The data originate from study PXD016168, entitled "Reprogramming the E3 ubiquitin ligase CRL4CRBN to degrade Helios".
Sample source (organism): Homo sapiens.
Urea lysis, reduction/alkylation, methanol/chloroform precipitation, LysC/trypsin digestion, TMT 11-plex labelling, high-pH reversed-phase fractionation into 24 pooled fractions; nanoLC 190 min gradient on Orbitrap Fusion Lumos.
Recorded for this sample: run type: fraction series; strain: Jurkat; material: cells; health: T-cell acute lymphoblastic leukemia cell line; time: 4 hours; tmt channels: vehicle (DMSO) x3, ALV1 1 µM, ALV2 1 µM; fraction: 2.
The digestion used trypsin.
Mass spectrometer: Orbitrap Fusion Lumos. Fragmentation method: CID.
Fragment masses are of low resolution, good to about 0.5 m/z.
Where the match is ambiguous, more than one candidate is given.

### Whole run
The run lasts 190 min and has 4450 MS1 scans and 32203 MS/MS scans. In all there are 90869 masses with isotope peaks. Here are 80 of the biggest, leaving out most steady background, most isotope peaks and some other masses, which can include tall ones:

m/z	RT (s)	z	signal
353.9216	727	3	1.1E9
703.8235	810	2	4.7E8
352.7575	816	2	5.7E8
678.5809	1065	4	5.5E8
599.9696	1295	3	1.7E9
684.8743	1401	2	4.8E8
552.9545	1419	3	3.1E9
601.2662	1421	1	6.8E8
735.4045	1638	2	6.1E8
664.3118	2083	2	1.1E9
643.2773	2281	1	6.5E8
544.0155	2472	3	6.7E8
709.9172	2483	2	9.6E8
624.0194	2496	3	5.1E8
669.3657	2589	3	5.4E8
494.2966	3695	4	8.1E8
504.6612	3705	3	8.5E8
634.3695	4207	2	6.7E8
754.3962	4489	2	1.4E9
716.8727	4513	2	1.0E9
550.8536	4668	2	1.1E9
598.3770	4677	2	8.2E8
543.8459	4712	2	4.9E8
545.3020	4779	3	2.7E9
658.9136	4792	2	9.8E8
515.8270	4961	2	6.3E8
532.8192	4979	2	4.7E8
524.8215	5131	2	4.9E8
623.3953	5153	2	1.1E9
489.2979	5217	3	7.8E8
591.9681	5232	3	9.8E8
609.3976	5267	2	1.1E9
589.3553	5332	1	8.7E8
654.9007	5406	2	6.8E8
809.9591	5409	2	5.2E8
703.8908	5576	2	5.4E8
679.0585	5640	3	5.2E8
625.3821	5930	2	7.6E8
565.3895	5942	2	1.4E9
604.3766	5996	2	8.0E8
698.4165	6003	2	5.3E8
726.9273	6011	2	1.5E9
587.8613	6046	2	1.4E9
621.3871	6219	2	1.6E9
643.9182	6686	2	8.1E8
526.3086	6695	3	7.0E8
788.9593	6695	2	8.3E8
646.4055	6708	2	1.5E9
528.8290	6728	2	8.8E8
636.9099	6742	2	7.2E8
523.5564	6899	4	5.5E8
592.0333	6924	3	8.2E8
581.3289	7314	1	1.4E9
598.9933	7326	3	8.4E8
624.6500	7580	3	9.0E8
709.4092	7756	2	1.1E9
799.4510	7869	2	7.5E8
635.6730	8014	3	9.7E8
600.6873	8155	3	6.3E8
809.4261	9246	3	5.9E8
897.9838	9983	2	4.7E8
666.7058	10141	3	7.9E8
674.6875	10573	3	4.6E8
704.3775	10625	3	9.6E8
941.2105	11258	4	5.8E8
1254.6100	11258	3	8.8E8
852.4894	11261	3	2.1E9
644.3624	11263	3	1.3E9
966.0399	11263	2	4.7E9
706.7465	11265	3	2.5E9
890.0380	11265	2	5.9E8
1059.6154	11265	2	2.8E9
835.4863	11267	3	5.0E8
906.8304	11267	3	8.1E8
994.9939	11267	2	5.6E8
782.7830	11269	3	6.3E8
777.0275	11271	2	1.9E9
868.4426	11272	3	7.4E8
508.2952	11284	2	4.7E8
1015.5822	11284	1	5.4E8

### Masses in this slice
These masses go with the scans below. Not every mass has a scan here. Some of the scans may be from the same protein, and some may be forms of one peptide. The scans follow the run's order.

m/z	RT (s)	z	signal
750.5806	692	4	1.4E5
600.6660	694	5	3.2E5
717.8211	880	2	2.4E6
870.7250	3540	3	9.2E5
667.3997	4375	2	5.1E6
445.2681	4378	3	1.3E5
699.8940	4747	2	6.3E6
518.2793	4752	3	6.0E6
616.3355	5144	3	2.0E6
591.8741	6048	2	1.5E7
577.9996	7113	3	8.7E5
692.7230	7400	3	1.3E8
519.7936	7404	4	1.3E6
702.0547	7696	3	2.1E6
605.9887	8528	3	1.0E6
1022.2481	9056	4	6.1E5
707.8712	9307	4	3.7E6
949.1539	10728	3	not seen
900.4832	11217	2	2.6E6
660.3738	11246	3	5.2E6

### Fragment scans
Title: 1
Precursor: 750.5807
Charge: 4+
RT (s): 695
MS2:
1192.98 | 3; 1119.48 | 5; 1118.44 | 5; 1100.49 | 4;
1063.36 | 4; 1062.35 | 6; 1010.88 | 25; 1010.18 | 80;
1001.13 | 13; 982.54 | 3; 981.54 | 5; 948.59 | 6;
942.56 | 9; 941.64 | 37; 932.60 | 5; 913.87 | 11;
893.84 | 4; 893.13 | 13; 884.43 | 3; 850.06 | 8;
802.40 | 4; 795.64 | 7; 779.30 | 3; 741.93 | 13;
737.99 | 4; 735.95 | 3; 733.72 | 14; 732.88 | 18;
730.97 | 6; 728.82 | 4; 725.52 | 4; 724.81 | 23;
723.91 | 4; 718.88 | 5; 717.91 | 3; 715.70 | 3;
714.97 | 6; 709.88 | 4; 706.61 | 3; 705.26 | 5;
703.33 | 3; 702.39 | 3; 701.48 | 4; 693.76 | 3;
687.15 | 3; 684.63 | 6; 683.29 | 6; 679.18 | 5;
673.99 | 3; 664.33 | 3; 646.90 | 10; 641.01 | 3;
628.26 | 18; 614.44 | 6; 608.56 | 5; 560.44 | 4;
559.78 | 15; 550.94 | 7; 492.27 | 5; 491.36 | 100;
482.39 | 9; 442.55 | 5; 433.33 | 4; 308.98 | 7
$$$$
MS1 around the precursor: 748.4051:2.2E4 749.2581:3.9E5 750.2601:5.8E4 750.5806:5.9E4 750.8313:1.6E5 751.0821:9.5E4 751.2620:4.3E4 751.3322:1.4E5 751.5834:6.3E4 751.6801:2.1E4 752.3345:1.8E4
Proposed peptide: [+229.1629]-DRDYSDHPSGGSYRDSYESYGNSR, high
Peaks accounted for: {"b6²⁺": 491.36, "y18²⁺": 1010.18, "y17²⁺": 941.64, "y17³⁺": 628.26, "b7²⁺": 559.78, "y18-H2O²⁺": 1001.13, "y16²⁺": 893.13, "b15³⁺": 646.90, "b6-H2O²⁺": 482.39, "y6": 683.29, "y9": 1062.35, "b7": 1118.44, "b6": 981.54, "b7-H2O": 1100.49, "y9 M+1": 1063.36, "y4": 433.33, "b4": 779.30, "b6 M+1": 982.54}

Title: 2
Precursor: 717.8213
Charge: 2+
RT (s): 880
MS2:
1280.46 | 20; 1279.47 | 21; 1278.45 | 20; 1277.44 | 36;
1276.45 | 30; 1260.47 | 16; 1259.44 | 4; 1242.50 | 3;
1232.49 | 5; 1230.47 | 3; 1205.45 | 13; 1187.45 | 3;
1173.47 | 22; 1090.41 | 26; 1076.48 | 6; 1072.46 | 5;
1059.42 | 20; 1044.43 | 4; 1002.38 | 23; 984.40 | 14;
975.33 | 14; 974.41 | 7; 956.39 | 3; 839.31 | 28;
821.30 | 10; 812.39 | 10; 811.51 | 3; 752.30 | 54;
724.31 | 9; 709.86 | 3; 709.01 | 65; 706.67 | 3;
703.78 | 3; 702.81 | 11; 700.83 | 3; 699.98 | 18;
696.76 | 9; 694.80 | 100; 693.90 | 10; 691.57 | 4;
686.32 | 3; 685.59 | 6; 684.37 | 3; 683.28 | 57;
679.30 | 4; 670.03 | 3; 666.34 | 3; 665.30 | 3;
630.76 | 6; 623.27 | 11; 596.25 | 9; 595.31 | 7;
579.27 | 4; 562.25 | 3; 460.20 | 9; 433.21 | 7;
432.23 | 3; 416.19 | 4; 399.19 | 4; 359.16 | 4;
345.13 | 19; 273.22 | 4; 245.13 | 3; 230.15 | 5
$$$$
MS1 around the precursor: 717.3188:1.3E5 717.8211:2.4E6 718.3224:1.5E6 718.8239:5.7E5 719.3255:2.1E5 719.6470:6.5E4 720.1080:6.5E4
Proposed peptide: [+229.1629]-DS[+27.9949]YESYGNSR, high
Peaks accounted for: {"precursor-H2O²⁺": 709.01, "y6": 683.28, "b4": 752.30, "b5": 839.31, "y9": 1090.41, "b6": 1002.38, "b8": 1173.47, "b7": 1059.42, "b1": 345.13, "b9": 1260.47, "b6-H2O": 984.40, "y8": 975.33, "b3": 623.27, "b5-H2O": 821.30, "y7": 812.39, "a4": 724.31, "y5": 596.25, "b2": 460.20, "a6": 974.41, "y4": 433.21, "a3": 595.31, "y9-H2O": 1072.46, "a9": 1232.49, "y4-NH3": 416.19, "y3-NH3": 359.16, "y5-NH3": 579.27, "y6-NH3": 666.34, "y6-H2O": 665.30, "b9-H2O": 1242.50, "y6 M+1": 684.37, "y2-NH3": 245.13, "a2": 432.23}

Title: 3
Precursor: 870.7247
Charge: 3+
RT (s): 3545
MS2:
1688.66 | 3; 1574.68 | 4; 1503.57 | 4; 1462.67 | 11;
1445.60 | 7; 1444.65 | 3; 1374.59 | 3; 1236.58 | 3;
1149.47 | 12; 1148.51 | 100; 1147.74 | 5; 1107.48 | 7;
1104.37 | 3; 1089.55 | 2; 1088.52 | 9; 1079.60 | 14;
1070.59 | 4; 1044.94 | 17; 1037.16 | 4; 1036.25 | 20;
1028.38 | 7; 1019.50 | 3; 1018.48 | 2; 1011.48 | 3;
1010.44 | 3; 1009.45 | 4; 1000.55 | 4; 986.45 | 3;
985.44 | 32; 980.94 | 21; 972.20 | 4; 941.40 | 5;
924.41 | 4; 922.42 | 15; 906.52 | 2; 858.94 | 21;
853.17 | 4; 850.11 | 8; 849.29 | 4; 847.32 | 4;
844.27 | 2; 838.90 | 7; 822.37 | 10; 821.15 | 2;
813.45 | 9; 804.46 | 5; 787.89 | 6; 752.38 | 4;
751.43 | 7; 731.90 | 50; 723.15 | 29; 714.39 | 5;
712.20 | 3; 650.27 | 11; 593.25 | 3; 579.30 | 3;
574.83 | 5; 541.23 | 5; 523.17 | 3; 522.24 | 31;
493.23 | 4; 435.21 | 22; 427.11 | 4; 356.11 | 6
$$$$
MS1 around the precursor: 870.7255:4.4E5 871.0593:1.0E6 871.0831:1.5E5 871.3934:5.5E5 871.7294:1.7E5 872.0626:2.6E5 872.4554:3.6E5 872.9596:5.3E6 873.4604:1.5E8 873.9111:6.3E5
Proposed peptide: [+229.1629]-EGYQDYYPEEANGNTGASPYR, very high
Peaks accounted for: {"b7": 1148.51, "y14²⁺": 731.90, "b6": 985.44, "y4": 522.24, "y14-H2O²⁺ or y14-NH3²⁺": 723.15, "y3": 435.21, "b15²⁺": 980.94, "b17²⁺": 1044.94, "y9": 922.42, "b18-H2O²⁺": 1079.60, "b7 M+1": 1149.47, "y14": 1462.67, "y6": 650.27, "b5": 822.37, "y15²⁺": 813.45, "b18²⁺": 1088.52, "y14-NH3": 1445.60, "y7": 751.43, "y11": 1107.48, "b11²⁺": 787.89, "b16-H2O²⁺": 1000.55, "b16²⁺": 1009.45, "b10": 1503.57, "b11": 1574.68, "y8-H2O": 847.32, "b9": 1374.59, "y14-H2O": 1444.65, "y12": 1236.58, "b12": 1688.66, "y5": 593.25, "b6 M+1": 986.45, "y4 M+1": 523.17, "b3": 579.30, "y10-H2O": 1018.48}

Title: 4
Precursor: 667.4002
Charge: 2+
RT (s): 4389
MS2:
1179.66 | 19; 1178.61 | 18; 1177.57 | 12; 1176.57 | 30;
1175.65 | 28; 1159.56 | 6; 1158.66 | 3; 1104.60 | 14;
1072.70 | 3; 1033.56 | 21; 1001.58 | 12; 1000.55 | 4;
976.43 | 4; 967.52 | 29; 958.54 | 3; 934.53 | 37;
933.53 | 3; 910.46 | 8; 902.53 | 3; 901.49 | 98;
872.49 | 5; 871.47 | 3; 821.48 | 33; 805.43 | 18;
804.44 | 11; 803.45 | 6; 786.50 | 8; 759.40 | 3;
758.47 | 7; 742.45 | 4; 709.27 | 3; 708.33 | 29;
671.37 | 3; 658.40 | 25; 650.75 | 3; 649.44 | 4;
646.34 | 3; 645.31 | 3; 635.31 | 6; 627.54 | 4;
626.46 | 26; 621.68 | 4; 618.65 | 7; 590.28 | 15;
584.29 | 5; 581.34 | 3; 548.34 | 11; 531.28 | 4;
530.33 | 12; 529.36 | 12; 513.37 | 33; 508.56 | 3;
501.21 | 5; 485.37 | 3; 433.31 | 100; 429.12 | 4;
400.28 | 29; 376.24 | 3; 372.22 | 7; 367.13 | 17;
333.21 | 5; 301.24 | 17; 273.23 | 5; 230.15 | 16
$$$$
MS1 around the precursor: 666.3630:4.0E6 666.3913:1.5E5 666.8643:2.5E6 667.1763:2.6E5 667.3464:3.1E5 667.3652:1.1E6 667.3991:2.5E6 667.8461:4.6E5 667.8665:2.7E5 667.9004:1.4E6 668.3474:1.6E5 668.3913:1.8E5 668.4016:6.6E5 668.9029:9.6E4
Proposed peptide: [+229.1629]-AVLLC[+57.0215]DGK[+229.1629], very high
Peaks accounted for: {"y2": 433.31, "b6": 901.49, "y6": 934.53, "y5": 821.48, "b3": 513.37, "y4": 708.33, "b2": 400.28, "b4": 626.46, "precursor-H2O²⁺": 658.40, "y7": 1033.56, "b1": 301.24, "y5-NH3": 804.44, "y3": 548.34, "b5": 786.50, "a2": 372.22, "a5": 758.47, "y5-H2O": 803.45, "a1": 273.23, "b4 M+1": 627.54, "b7": 958.54, "y1": 376.24, "a3": 485.37, "b6 M+1": 902.53, "y4 M+1": 709.27}

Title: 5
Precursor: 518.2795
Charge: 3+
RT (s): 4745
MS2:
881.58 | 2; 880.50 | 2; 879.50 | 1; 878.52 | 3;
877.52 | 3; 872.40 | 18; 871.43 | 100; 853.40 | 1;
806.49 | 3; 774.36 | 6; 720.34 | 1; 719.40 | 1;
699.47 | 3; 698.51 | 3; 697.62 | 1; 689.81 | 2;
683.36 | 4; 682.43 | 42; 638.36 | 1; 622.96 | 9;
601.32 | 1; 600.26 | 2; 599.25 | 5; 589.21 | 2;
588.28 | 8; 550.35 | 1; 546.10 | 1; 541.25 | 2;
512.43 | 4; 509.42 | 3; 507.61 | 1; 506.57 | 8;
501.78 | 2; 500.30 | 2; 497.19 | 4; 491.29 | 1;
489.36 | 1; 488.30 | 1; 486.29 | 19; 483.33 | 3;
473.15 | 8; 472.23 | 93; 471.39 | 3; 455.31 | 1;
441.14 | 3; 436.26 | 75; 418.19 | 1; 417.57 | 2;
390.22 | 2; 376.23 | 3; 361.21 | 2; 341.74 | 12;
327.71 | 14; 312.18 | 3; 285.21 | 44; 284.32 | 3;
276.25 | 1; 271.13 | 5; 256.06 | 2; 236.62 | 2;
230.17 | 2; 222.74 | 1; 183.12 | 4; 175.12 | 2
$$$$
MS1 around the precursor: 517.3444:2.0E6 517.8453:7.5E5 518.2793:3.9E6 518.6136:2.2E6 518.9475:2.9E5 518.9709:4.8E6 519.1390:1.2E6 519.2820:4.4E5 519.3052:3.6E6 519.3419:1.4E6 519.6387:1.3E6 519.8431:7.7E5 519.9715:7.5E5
Proposed peptide: [+229.1629]-GGQPLPWFEHR, very high
Peaks accounted for: {"y6": 871.43, "b3": 472.23, "y6²⁺": 436.26, "b4²⁺ or y6-H2O³⁺": 285.21, "b5": 682.43, "y6 M+1": 872.40, "b5²⁺": 341.74, "b3 M+1": 473.15, "y4": 588.28, "y5": 774.36, "b5 M+1": 683.36, "y3": 441.14, "b7²⁺": 483.33, "y2": 312.18, "b6²⁺": 390.22, "b10²⁺": 689.81, "y4 M+1": 589.21}

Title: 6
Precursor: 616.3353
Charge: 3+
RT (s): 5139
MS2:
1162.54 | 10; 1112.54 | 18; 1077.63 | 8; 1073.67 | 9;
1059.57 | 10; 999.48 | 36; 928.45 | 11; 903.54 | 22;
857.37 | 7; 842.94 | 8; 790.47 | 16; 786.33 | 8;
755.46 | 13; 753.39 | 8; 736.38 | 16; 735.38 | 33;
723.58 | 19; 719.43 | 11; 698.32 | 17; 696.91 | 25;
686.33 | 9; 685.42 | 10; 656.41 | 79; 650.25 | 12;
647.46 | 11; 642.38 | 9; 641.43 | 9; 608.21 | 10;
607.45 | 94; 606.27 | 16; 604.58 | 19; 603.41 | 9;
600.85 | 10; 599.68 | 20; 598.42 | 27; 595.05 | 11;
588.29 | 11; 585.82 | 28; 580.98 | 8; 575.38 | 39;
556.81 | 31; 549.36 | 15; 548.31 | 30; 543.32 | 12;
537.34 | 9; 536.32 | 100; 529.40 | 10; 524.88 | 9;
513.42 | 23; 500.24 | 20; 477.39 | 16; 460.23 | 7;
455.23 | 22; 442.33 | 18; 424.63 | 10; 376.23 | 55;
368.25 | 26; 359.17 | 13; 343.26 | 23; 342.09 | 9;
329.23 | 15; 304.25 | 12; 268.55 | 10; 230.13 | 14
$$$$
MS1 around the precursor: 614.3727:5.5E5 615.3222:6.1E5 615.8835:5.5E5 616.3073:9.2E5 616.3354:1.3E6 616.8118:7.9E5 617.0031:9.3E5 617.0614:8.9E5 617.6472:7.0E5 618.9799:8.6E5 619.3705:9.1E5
Proposed peptide: VNQIGSVTEAIQAC[+57.0215]K[+229.1629], very high
Peaks accounted for: {"y2": 536.32, "y3": 607.45, "b13²⁺": 656.41, "y1": 376.23, "y8²⁺": 575.38, "b10": 999.48, "y4": 735.38, "b11²⁺": 556.81, "y4²⁺": 368.25, "y11²⁺": 696.91, "b4": 455.23, "b10²⁺": 500.24, "b11": 1112.54, "b7": 698.32, "y1-NH3": 359.17, "y3²⁺": 304.25, "b9": 928.45, "b13-H2O²⁺": 647.46, "y7²⁺": 524.88, "y2 M+1": 537.34, "b3": 342.09, "y12²⁺": 753.39, "y6²⁺": 460.23}

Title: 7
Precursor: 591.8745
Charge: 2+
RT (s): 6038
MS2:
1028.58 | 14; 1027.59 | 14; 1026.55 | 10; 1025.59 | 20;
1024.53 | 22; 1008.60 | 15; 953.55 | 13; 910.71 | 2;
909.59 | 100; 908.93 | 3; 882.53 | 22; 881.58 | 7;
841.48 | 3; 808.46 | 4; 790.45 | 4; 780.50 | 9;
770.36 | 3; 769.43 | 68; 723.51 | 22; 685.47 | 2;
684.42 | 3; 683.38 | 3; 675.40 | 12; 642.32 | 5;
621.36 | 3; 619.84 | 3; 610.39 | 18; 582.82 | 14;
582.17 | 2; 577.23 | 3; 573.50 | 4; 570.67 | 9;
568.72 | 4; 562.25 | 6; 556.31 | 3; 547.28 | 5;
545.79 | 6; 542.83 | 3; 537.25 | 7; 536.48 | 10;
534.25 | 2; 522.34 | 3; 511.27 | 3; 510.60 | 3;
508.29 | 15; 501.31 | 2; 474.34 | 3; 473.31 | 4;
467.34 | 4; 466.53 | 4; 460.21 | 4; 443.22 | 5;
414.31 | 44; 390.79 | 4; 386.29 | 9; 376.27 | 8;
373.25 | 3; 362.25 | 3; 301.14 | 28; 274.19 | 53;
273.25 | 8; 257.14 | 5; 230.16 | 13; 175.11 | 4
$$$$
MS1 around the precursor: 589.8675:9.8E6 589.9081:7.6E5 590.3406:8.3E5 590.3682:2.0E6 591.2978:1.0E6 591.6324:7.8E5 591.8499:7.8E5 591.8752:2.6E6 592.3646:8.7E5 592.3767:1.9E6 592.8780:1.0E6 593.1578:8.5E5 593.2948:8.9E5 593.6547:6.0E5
Proposed peptide: [+229.1629]-ALPVIGEVR, very high
Peaks accounted for: {"b7": 909.59, "y7": 769.43, "y2": 274.19, "b2": 414.31, "b1": 301.14, "y8": 882.53, "b5": 723.51, "b4": 610.39, "b8": 1008.60, "precursor-H2O²⁺": 582.82, "a2": 386.29, "b6": 780.50, "a1": 273.25, "a7": 881.58, "y2-NH3": 257.14, "y4-NH3": 443.22, "y1": 175.11, "y4": 460.21, "y7 M+1": 770.36, "y5-NH3": 556.31, "b3": 511.27, "b7 M+1": 910.71}

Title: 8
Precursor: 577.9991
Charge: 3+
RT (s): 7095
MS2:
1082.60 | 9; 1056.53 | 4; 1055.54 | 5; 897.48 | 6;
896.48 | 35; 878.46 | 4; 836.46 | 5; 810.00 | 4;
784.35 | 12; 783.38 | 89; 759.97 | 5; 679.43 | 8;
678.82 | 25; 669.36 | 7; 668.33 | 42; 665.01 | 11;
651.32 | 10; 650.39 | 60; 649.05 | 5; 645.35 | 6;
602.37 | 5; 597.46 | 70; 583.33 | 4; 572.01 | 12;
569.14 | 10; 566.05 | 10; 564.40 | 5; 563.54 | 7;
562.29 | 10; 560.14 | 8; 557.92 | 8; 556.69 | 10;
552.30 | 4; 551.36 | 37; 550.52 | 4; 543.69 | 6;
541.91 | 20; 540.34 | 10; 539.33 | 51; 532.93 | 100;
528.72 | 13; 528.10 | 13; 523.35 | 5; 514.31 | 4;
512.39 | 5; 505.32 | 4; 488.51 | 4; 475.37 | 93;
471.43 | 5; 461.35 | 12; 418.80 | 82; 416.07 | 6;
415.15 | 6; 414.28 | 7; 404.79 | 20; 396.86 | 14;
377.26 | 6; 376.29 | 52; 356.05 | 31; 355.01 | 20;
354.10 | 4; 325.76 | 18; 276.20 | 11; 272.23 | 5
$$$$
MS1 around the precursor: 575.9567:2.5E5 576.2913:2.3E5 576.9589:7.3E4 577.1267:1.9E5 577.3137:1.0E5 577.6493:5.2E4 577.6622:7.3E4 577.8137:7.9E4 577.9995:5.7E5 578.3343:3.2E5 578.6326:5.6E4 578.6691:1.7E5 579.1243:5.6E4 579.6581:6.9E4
Proposed peptide: [+229.1629]-LAHVWLDEYK[+229.1629], very high
Peaks accounted for: {"b7²⁺": 532.93, "b6²⁺": 475.37, "y4": 783.38, "b5²⁺": 418.80, "b8²⁺": 597.46, "b4": 650.39, "y1": 376.29, "y2": 539.33, "y3": 668.33, "b3": 551.36, "y5": 896.48, "b9²⁺": 678.82, "y6²⁺": 541.91, "b4²⁺": 325.76, "y4 M+1": 784.35, "precursor-H2O³⁺": 572.01, "b3²⁺": 276.20, "y2 M+1": 540.34, "y6": 1082.60, "b2": 414.28, "y3 M+1": 669.36, "y5 M+1": 897.48, "y1 M+1": 377.26, "a3": 523.35, "b5": 836.46, "b3 M+1": 552.30, "y5-H2O": 878.46}

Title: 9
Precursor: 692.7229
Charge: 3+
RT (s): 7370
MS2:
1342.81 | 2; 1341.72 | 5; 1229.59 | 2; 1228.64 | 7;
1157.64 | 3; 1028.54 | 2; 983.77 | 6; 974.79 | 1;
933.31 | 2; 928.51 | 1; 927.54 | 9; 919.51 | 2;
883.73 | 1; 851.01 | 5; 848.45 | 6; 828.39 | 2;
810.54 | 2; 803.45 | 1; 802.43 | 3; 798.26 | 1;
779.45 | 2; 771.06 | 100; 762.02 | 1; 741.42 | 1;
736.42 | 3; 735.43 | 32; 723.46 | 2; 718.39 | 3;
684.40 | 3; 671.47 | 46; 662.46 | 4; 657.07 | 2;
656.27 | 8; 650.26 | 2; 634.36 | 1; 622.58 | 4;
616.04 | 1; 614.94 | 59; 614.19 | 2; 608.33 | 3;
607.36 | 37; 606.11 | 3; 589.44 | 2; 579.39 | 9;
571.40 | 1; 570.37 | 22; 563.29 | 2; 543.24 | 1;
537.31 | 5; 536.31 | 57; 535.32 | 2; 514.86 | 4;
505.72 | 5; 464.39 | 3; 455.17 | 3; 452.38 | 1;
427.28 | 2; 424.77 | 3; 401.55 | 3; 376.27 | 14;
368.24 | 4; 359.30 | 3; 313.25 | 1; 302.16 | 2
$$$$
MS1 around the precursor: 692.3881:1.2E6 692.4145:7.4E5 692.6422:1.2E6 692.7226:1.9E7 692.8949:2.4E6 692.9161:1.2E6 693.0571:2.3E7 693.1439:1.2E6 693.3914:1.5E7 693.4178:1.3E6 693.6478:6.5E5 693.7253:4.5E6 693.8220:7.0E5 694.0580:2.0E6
Relative to scan 6, this peptide measures about 229.16 Da heavier. Shared peaks include that scan's y1, y2, y3, y4 and y4²⁺. Moved by the same mass, divided by the ion's charge: scan 6's b4 to 684.40, b7 to 927.54, b9 to 1157.64, b10 to 1228.64, b10²⁺ to 614.94.
Proposed peptide: [+229.1629]-VNQIGSVTEAIQAC[+57.0215]K[+229.1629], very high
Peaks accounted for: {"b13²⁺": 771.06, "b10²⁺": 614.94, "y2": 536.31, "b11²⁺": 671.47, "y3": 607.36, "y4": 735.43, "b9-H2O²⁺": 570.37, "y1": 376.27, "b9²⁺": 579.39, "b7": 927.54, "b10": 1228.64, "y5": 848.45, "b11": 1341.72, "b14²⁺": 851.01, "y2 M+1": 537.31, "b8²⁺": 514.86, "y4²⁺": 368.24, "b11-H2O²⁺": 662.46, "y4 M+1": 736.42, "y4-NH3": 718.39, "b7²⁺": 464.39, "b4": 684.40, "y3 M+1": 608.33, "y5²⁺": 424.77, "b9": 1157.64, "y6": 919.51, "b10 M+1": 1229.59, "b8": 1028.54, "b11 M+1": 1342.81, "b7 M+1": 928.51}

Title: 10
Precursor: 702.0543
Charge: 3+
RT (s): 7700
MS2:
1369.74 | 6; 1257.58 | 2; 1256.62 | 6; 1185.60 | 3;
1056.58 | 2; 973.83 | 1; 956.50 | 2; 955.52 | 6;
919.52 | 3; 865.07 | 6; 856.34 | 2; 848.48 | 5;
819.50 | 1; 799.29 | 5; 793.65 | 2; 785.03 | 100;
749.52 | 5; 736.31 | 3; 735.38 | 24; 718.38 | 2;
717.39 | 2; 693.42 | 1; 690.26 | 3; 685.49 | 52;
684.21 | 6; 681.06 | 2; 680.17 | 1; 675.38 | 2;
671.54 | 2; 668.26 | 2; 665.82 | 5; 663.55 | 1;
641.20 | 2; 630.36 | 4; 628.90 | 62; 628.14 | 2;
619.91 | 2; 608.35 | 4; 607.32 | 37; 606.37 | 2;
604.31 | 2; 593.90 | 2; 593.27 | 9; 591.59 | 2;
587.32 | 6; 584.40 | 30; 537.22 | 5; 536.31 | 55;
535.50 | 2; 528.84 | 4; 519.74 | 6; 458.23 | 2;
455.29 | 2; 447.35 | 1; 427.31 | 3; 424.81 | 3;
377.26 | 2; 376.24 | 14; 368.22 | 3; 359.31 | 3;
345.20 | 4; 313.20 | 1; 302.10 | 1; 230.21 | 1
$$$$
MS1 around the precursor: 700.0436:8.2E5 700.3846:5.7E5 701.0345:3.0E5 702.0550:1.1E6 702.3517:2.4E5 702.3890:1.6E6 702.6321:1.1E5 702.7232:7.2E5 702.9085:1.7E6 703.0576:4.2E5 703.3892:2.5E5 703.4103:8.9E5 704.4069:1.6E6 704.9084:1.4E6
Against scan 9, the neutral mass is about 27.99 Da heavier. Shared peaks include that scan's y1, y2, y3, y4, y4²⁺, y5, y5²⁺ and y6. Moved by the same mass, divided by the ion's charge: that scan's b7 to 955.52, b8 to 1056.58, b8²⁺ to 528.84, b9 to 1185.60, b9²⁺ to 593.27.
Proposed peptide: [+229.1629]-VNQIGS[+27.9949]VTEAIQAC[+57.0215]K[+229.1629], moderate
Peaks accounted for: {"b13²⁺": 785.03, "b10²⁺": 628.90, "y2": 536.31, "b11²⁺": 685.49, "y3": 607.32, "b9-H2O²⁺": 584.40, "y4": 735.38, "y1": 376.24, "b9²⁺": 593.27, "b7": 955.52, "b8-H2O²⁺": 519.74, "b11": 1369.74, "b14²⁺": 865.07, "b10": 1256.62, "y5": 848.48, "y2 M+1": 537.22, "b12²⁺": 749.52, "b8²⁺": 528.84, "y3 M+1": 608.35, "y4 M+1": 736.31, "b9": 1185.60, "y5²⁺": 424.81, "y4²⁺": 368.22, "y6": 919.52, "y4-NH3": 718.38, "b10-H2O²⁺": 619.91, "b8": 1056.58, "b10 M+1": 1257.58, "b7 M+1": 956.50, "y1 M+1": 377.26}

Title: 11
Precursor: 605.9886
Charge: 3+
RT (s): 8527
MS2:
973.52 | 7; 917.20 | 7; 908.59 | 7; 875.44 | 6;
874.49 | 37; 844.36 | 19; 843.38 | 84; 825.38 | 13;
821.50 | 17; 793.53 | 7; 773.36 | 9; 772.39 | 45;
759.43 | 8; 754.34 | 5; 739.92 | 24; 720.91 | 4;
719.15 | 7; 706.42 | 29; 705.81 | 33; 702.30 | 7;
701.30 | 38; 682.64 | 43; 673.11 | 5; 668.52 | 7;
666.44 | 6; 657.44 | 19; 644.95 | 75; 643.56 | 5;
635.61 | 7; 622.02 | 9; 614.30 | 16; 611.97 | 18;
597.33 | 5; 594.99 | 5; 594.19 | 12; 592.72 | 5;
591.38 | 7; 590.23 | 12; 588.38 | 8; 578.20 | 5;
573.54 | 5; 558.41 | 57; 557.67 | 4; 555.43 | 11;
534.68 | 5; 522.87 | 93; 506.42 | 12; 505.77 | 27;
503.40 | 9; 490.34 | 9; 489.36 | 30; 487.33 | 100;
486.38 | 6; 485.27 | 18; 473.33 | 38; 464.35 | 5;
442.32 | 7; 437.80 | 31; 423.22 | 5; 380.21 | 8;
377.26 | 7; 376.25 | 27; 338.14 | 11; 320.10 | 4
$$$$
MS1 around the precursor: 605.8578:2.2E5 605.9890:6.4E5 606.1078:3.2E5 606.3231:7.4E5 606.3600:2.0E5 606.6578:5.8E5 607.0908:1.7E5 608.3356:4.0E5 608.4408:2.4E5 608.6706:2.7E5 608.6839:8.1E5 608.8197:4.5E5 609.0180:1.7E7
Proposed peptide: [+229.1629]-IVIGM[+15.9949]DVAASEFYR, very high
Peaks accounted for: {"b7²⁺": 487.33, "b8²⁺": 522.87, "y7": 843.38, "b9²⁺": 558.41, "y6": 772.39, "y5": 701.30, "b6": 874.49, "b12²⁺": 739.92, "b11-H2O²⁺": 657.44, "y7 M+1": 844.36, "y3": 485.27, "b13²⁺": 821.50, "y4": 614.30, "y7-H2O": 825.38, "b3": 555.43, "y2": 338.14, "y6 M+1": 773.36, "b5²⁺": 380.21, "b5": 759.43, "y5 M+1": 702.30, "b2": 442.32, "b7": 973.52, "b6 M+1": 875.44, "b11²⁺": 666.44, "y3 M+1": 486.38, "y6-H2O": 754.34}

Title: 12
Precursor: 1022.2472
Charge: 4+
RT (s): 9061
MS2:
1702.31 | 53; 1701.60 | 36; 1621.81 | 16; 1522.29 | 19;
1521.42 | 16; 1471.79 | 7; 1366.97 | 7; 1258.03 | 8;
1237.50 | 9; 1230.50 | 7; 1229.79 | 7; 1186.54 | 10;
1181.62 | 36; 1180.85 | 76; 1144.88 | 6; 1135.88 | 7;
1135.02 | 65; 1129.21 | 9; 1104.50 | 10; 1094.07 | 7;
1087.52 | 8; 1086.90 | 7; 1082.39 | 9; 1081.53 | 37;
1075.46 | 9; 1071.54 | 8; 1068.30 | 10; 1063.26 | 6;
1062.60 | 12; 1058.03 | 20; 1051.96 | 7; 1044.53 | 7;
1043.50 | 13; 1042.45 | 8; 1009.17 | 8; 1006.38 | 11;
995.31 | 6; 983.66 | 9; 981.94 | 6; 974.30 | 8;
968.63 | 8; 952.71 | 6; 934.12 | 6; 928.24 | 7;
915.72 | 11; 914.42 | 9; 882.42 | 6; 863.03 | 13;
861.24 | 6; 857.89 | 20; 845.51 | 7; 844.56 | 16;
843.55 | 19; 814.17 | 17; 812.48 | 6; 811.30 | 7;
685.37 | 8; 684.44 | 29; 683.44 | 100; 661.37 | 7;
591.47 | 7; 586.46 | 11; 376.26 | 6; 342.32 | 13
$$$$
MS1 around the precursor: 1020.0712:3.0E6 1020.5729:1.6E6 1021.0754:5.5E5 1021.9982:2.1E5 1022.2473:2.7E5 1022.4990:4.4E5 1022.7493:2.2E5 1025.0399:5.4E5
Proposed peptide: [+229.1629]-MSLSMTSITSASEASPEHGPEPGPEDSVEAC[+57.0215]PPIK[+229.1629] isolated at M+2, high
Peaks accounted for: {"y4": 683.44, "b21²⁺": 1180.85, "b31²⁺": 1701.60, "y4 M+1": 684.44, "y5": 843.55, "b28²⁺": 1521.42, "y14²⁺": 863.03, "y4²⁺": 342.32, "y7": 1043.50, "b8-H2O": 1062.60, "y3": 586.46, "y20²⁺": 1186.54, "y6": 914.42, "y26³⁺": 968.63, "b27²⁺": 1471.79, "y7 M+1": 1044.53, "y1": 376.26}

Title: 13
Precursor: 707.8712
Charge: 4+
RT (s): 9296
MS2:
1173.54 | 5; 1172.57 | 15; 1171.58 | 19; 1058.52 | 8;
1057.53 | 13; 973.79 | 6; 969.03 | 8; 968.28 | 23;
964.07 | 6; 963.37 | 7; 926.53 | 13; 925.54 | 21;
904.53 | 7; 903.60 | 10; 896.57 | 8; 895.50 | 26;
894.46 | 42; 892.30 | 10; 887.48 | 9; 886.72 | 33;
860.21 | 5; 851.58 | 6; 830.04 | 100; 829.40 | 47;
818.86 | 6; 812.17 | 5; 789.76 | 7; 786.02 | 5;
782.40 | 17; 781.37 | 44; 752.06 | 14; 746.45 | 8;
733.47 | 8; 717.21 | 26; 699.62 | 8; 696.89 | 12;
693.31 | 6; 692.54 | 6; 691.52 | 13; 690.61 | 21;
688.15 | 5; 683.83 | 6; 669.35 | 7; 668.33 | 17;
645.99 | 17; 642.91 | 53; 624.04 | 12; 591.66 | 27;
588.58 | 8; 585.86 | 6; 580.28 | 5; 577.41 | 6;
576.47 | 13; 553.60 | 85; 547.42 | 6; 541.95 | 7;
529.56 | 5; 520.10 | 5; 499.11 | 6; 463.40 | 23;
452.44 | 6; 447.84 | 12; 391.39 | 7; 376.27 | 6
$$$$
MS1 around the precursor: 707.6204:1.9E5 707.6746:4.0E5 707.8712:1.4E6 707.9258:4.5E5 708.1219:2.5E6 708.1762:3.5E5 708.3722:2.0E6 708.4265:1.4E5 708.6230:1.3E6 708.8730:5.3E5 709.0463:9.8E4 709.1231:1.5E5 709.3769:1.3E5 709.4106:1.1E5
Proposed peptide: [+229.1629]-DYC[+57.0215]ILYNPQWAHLPHDLSK[+229.1629], very high
Peaks accounted for: {"y12³⁺": 553.60, "y12²⁺": 829.40, "b4": 781.37, "b5": 894.46, "y13²⁺": 886.72, "y13³⁺": 591.66, "b5 M+1": 895.50, "y10²⁺": 717.21, "y14²⁺": 968.28, "y2 or y6²⁺": 463.40, "y6": 925.54, "b7": 1171.58, "y14³⁺": 645.99, "b3": 668.33, "b4 M+1": 782.40, "b7 M+1": 1172.57, "b16³⁺": 752.06, "y3": 576.47, "y6 M+1": 926.53, "b6": 1057.53, "b5²⁺": 447.84, "y9²⁺": 624.04, "y8²⁺": 588.58, "b6 M+1": 1058.52, "b3 M+1": 669.35, "y1": 376.27, "y3 M+1": 577.41}

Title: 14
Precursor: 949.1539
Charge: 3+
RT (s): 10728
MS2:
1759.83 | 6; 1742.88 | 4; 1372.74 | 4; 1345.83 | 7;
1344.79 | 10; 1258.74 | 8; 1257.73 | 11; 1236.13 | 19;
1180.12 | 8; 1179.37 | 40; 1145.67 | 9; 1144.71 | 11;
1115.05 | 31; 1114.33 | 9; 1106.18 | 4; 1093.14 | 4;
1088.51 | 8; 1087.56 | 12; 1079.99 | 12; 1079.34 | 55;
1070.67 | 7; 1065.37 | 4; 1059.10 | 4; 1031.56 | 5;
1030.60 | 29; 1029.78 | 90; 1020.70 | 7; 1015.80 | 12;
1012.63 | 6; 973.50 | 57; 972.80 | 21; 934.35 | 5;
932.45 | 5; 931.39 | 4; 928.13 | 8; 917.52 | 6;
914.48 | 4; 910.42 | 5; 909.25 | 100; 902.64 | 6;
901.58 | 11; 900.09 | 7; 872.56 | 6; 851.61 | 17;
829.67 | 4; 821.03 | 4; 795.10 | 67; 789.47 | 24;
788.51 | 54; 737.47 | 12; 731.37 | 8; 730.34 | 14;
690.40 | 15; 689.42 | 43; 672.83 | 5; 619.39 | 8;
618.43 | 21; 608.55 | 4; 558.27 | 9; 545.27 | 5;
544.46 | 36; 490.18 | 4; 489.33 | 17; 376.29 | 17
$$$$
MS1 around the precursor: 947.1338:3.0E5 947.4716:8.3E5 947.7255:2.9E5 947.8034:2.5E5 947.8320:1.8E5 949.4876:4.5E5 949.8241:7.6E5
Proposed peptide: [+229.1629]-RGDGDLEDQEEDIDQIVAEIK[+229.1629], very high
Peaks accounted for: {"b14²⁺": 909.25, "y7 or b16²⁺": 1029.78, "b12²⁺": 795.10, "b17²⁺": 1079.34, "y5": 788.51, "y4": 689.42, "b19²⁺": 1179.37, "b8²⁺": 544.46, "y5 M+1": 789.47, "y3": 618.43, "b15²⁺": 972.80, "y2": 489.33, "b13²⁺": 851.61, "y1": 376.29, "y4 M+1": 690.40, "b5": 730.34, "b8": 1087.56, "b11²⁺": 737.47, "y9": 1257.73, "y8": 1144.71, "y6": 901.58, "b18²⁺": 1114.33, "y8 M+1": 1145.67, "b3": 558.27, "b8 M+1": 1088.51, "y3 M+1": 619.39, "y9 M+1": 1258.74, "b5 M+1": 731.37, "b14-H2O²⁺": 900.09, "b16-H2O²⁺": 1020.70, "y7-NH3": 1012.63, "y6 M+1": 902.64, "b10²⁺": 672.83, "y2 M+1": 490.18, "y10": 1372.74}

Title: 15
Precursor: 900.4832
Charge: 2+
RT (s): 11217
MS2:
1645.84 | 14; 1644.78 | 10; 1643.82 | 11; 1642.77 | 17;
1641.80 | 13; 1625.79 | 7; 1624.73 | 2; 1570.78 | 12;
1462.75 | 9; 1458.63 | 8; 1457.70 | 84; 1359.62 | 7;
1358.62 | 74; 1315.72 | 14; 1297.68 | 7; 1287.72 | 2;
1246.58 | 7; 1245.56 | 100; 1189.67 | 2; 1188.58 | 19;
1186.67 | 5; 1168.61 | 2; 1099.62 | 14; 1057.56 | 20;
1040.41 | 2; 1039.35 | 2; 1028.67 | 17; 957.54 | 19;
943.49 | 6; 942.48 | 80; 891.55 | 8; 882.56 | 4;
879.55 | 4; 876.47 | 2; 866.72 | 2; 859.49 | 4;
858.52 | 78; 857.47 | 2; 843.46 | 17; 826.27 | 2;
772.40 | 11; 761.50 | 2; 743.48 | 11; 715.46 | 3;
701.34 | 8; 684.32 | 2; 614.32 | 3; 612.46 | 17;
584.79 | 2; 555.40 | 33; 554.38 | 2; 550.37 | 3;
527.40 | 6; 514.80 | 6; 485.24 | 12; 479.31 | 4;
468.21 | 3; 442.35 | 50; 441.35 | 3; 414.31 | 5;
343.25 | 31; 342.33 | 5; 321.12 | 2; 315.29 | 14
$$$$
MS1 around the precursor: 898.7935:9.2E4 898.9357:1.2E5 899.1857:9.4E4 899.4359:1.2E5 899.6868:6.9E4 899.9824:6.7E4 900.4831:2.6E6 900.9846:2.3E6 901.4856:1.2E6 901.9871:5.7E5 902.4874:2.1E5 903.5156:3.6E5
Against scan 11, the neutral mass is about 15.99 Da lighter. Recurring here: scan 11's b2, b3, y3, y4, y5, y6 and y7. Shifted by that mass: scan 11's b5 to 743.48, b6 to 858.52, b7 to 957.54.
Proposed peptide: [+229.1629]-IVIGMDVAASEFYR, very high
Peaks accounted for: {"y11": 1245.56, "y13": 1457.70, "y8": 942.48, "b6": 858.52, "y12": 1358.62, "b2": 442.35, "b3": 555.40, "b1": 343.25, "y9": 1057.56, "b7": 957.54, "y10": 1188.58, "b4": 612.46, "b8": 1028.67, "y7": 843.46, "b9": 1099.62, "b11": 1315.72, "a1": 315.29, "y3": 485.24, "b5": 743.48, "y6": 772.40, "b12": 1462.75, "precursor-H2O²⁺": 891.55, "y5": 701.34, "y13 M+1": 1458.63, "b11-H2O": 1297.68, "b13": 1625.79, "y11 M+1": 1246.58, "y12 M+1": 1359.62, "a3": 527.40, "y8 M+1": 943.49, "a2": 414.31, "b10": 1186.67, "b6 M+1": 859.49, "a5": 715.46, "y3-NH3": 468.21, "y4": 614.32, "b10-H2O": 1168.61, "y10 M+1": 1189.67, "y2-NH3": 321.12, "y5-NH3": 684.32}

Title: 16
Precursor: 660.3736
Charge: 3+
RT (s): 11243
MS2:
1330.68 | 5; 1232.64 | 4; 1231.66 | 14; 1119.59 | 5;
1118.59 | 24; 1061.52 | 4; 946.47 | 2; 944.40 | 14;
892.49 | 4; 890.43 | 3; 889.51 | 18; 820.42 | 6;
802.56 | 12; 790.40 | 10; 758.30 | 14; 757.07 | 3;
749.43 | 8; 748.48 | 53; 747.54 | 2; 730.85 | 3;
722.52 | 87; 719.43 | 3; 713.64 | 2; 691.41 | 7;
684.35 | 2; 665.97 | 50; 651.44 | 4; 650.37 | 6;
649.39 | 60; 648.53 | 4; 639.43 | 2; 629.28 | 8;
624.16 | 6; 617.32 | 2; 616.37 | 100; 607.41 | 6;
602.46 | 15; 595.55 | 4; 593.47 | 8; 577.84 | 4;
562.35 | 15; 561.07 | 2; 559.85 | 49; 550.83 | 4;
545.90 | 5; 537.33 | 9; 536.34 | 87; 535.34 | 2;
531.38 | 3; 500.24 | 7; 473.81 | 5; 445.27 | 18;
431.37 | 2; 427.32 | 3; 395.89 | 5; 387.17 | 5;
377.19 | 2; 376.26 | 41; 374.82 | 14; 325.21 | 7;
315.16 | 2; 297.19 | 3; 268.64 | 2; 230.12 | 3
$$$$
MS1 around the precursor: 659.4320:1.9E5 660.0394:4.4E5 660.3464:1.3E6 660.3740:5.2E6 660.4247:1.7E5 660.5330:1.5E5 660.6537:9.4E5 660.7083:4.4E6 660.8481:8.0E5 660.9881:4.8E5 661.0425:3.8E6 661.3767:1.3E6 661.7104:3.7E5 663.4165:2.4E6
Proposed peptide: [+229.1629]-M[+15.9949]EQRQISLEGSVK[+229.1629], low
Peaks accounted for: {"b8²⁺": 616.37, "y5": 748.48, "b7²⁺": 559.85, "y1": 376.26, "b7": 1118.59, "y4-NH3": 602.46, "y3": 562.35, "y5²⁺": 374.82, "b8": 1231.66, "b12²⁺": 802.56, "b4": 790.40, "y5 M+1": 749.43, "b8-H2O²⁺": 607.41, "b7 M+1": 1119.59, "b4²⁺": 395.89, "y8": 1061.52, "b7-H2O²⁺": 550.83, "b8 M+1": 1232.64, "y9²⁺": 595.55, "y8²⁺": 531.38}

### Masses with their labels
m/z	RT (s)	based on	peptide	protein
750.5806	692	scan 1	[+229.1629]-DRDYSDHPSGGSYRDSYESYGNSR	RBMX (or a close relative)
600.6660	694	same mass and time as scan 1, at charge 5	[+229.1629]-DRDYSDHPSGGSYRDSYESYGNSR	RBMX (or a close relative)
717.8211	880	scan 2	[+229.1629]-DS[+27.9949]YESYGNSR	RBMX (or a close relative)
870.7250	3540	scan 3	[+229.1629]-EGYQDYYPEEANGNTGASPYR	APBA2
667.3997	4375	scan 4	[+229.1629]-AVLLC[+57.0215]DGK[+229.1629]	WDCP
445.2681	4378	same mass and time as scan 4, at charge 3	[+229.1629]-AVLLC[+57.0215]DGK[+229.1629]	WDCP
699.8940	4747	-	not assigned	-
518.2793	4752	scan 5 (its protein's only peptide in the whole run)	[+229.1629]-GGQPLPWFEHR	GGNBP2 (rests on one peptide)
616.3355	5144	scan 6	VNQIGSVTEAIQAC[+57.0215]K[+229.1629]	ENO2
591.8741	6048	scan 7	[+229.1629]-ALPVIGEVR	WDCP
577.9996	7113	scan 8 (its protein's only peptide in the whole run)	[+229.1629]-LAHVWLDEYK[+229.1629]	GALNT11 (rests on one peptide)
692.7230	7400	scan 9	[+229.1629]-VNQIGSVTEAIQAC[+57.0215]K[+229.1629]	ENO2
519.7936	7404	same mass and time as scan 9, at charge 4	[+229.1629]-VNQIGSVTEAIQAC[+57.0215]K[+229.1629]	ENO2
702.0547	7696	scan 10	[+229.1629]-VNQIGS[+27.9949]VTEAIQAC[+57.0215]K[+229.1629] (uncertain)	ENO2, if the peptide is right
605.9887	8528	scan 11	[+229.1629]-IVIGM[+15.9949]DVAASEFYR	ENO2
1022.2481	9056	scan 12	[+229.1629]-MSLSMTSITSASEASPEHGPEPGPEDSVEAC[+57.0215]PPIK[+229.1629] isolated at M+2	APBA2
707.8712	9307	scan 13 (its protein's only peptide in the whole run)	[+229.1629]-DYC[+57.0215]ILYNPQWAHLPHDLSK[+229.1629]	SPPL2B (rests on one peptide)
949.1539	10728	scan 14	[+229.1629]-RGDGDLEDQEEDIDQIVAEIK[+229.1629]	APBA2
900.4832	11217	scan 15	[+229.1629]-IVIGMDVAASEFYR	ENO2
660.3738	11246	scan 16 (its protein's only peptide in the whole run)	[+229.1629]-M[+15.9949]EQRQISLEGSVK[+229.1629] (uncertain)	CAVIN2, if the peptide is right (rests on one peptide)

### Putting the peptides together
- Scans 1 and 2: 2 peptides of RNA-binding motif protein, X chromosome (RBMX, P38159). These scans cover residues 269-292 of its 391 residues. Each could also come from a close relative.
- Scans 3, 12 and 14: 3 peptides of Amyloid-beta A4 precursor protein-binding family A member 2 (APBA2, Q99767). These scans cover residues 191-211 and 214-269 of its 749 residues.
- Scans 4 and 7: 2 peptides of WD repeat and coiled-coil-containing protein (WDCP, Q9H6R7). These scans cover residues 250-258 and 619-626 of its 721 residues.
- Scans 6, 9, 11 and 15: 2 peptides of Gamma-enolase (ENO2, P09104). These scans cover residues 240-253 and 344-358 of its 434 residues. Scan 10 may belong here too.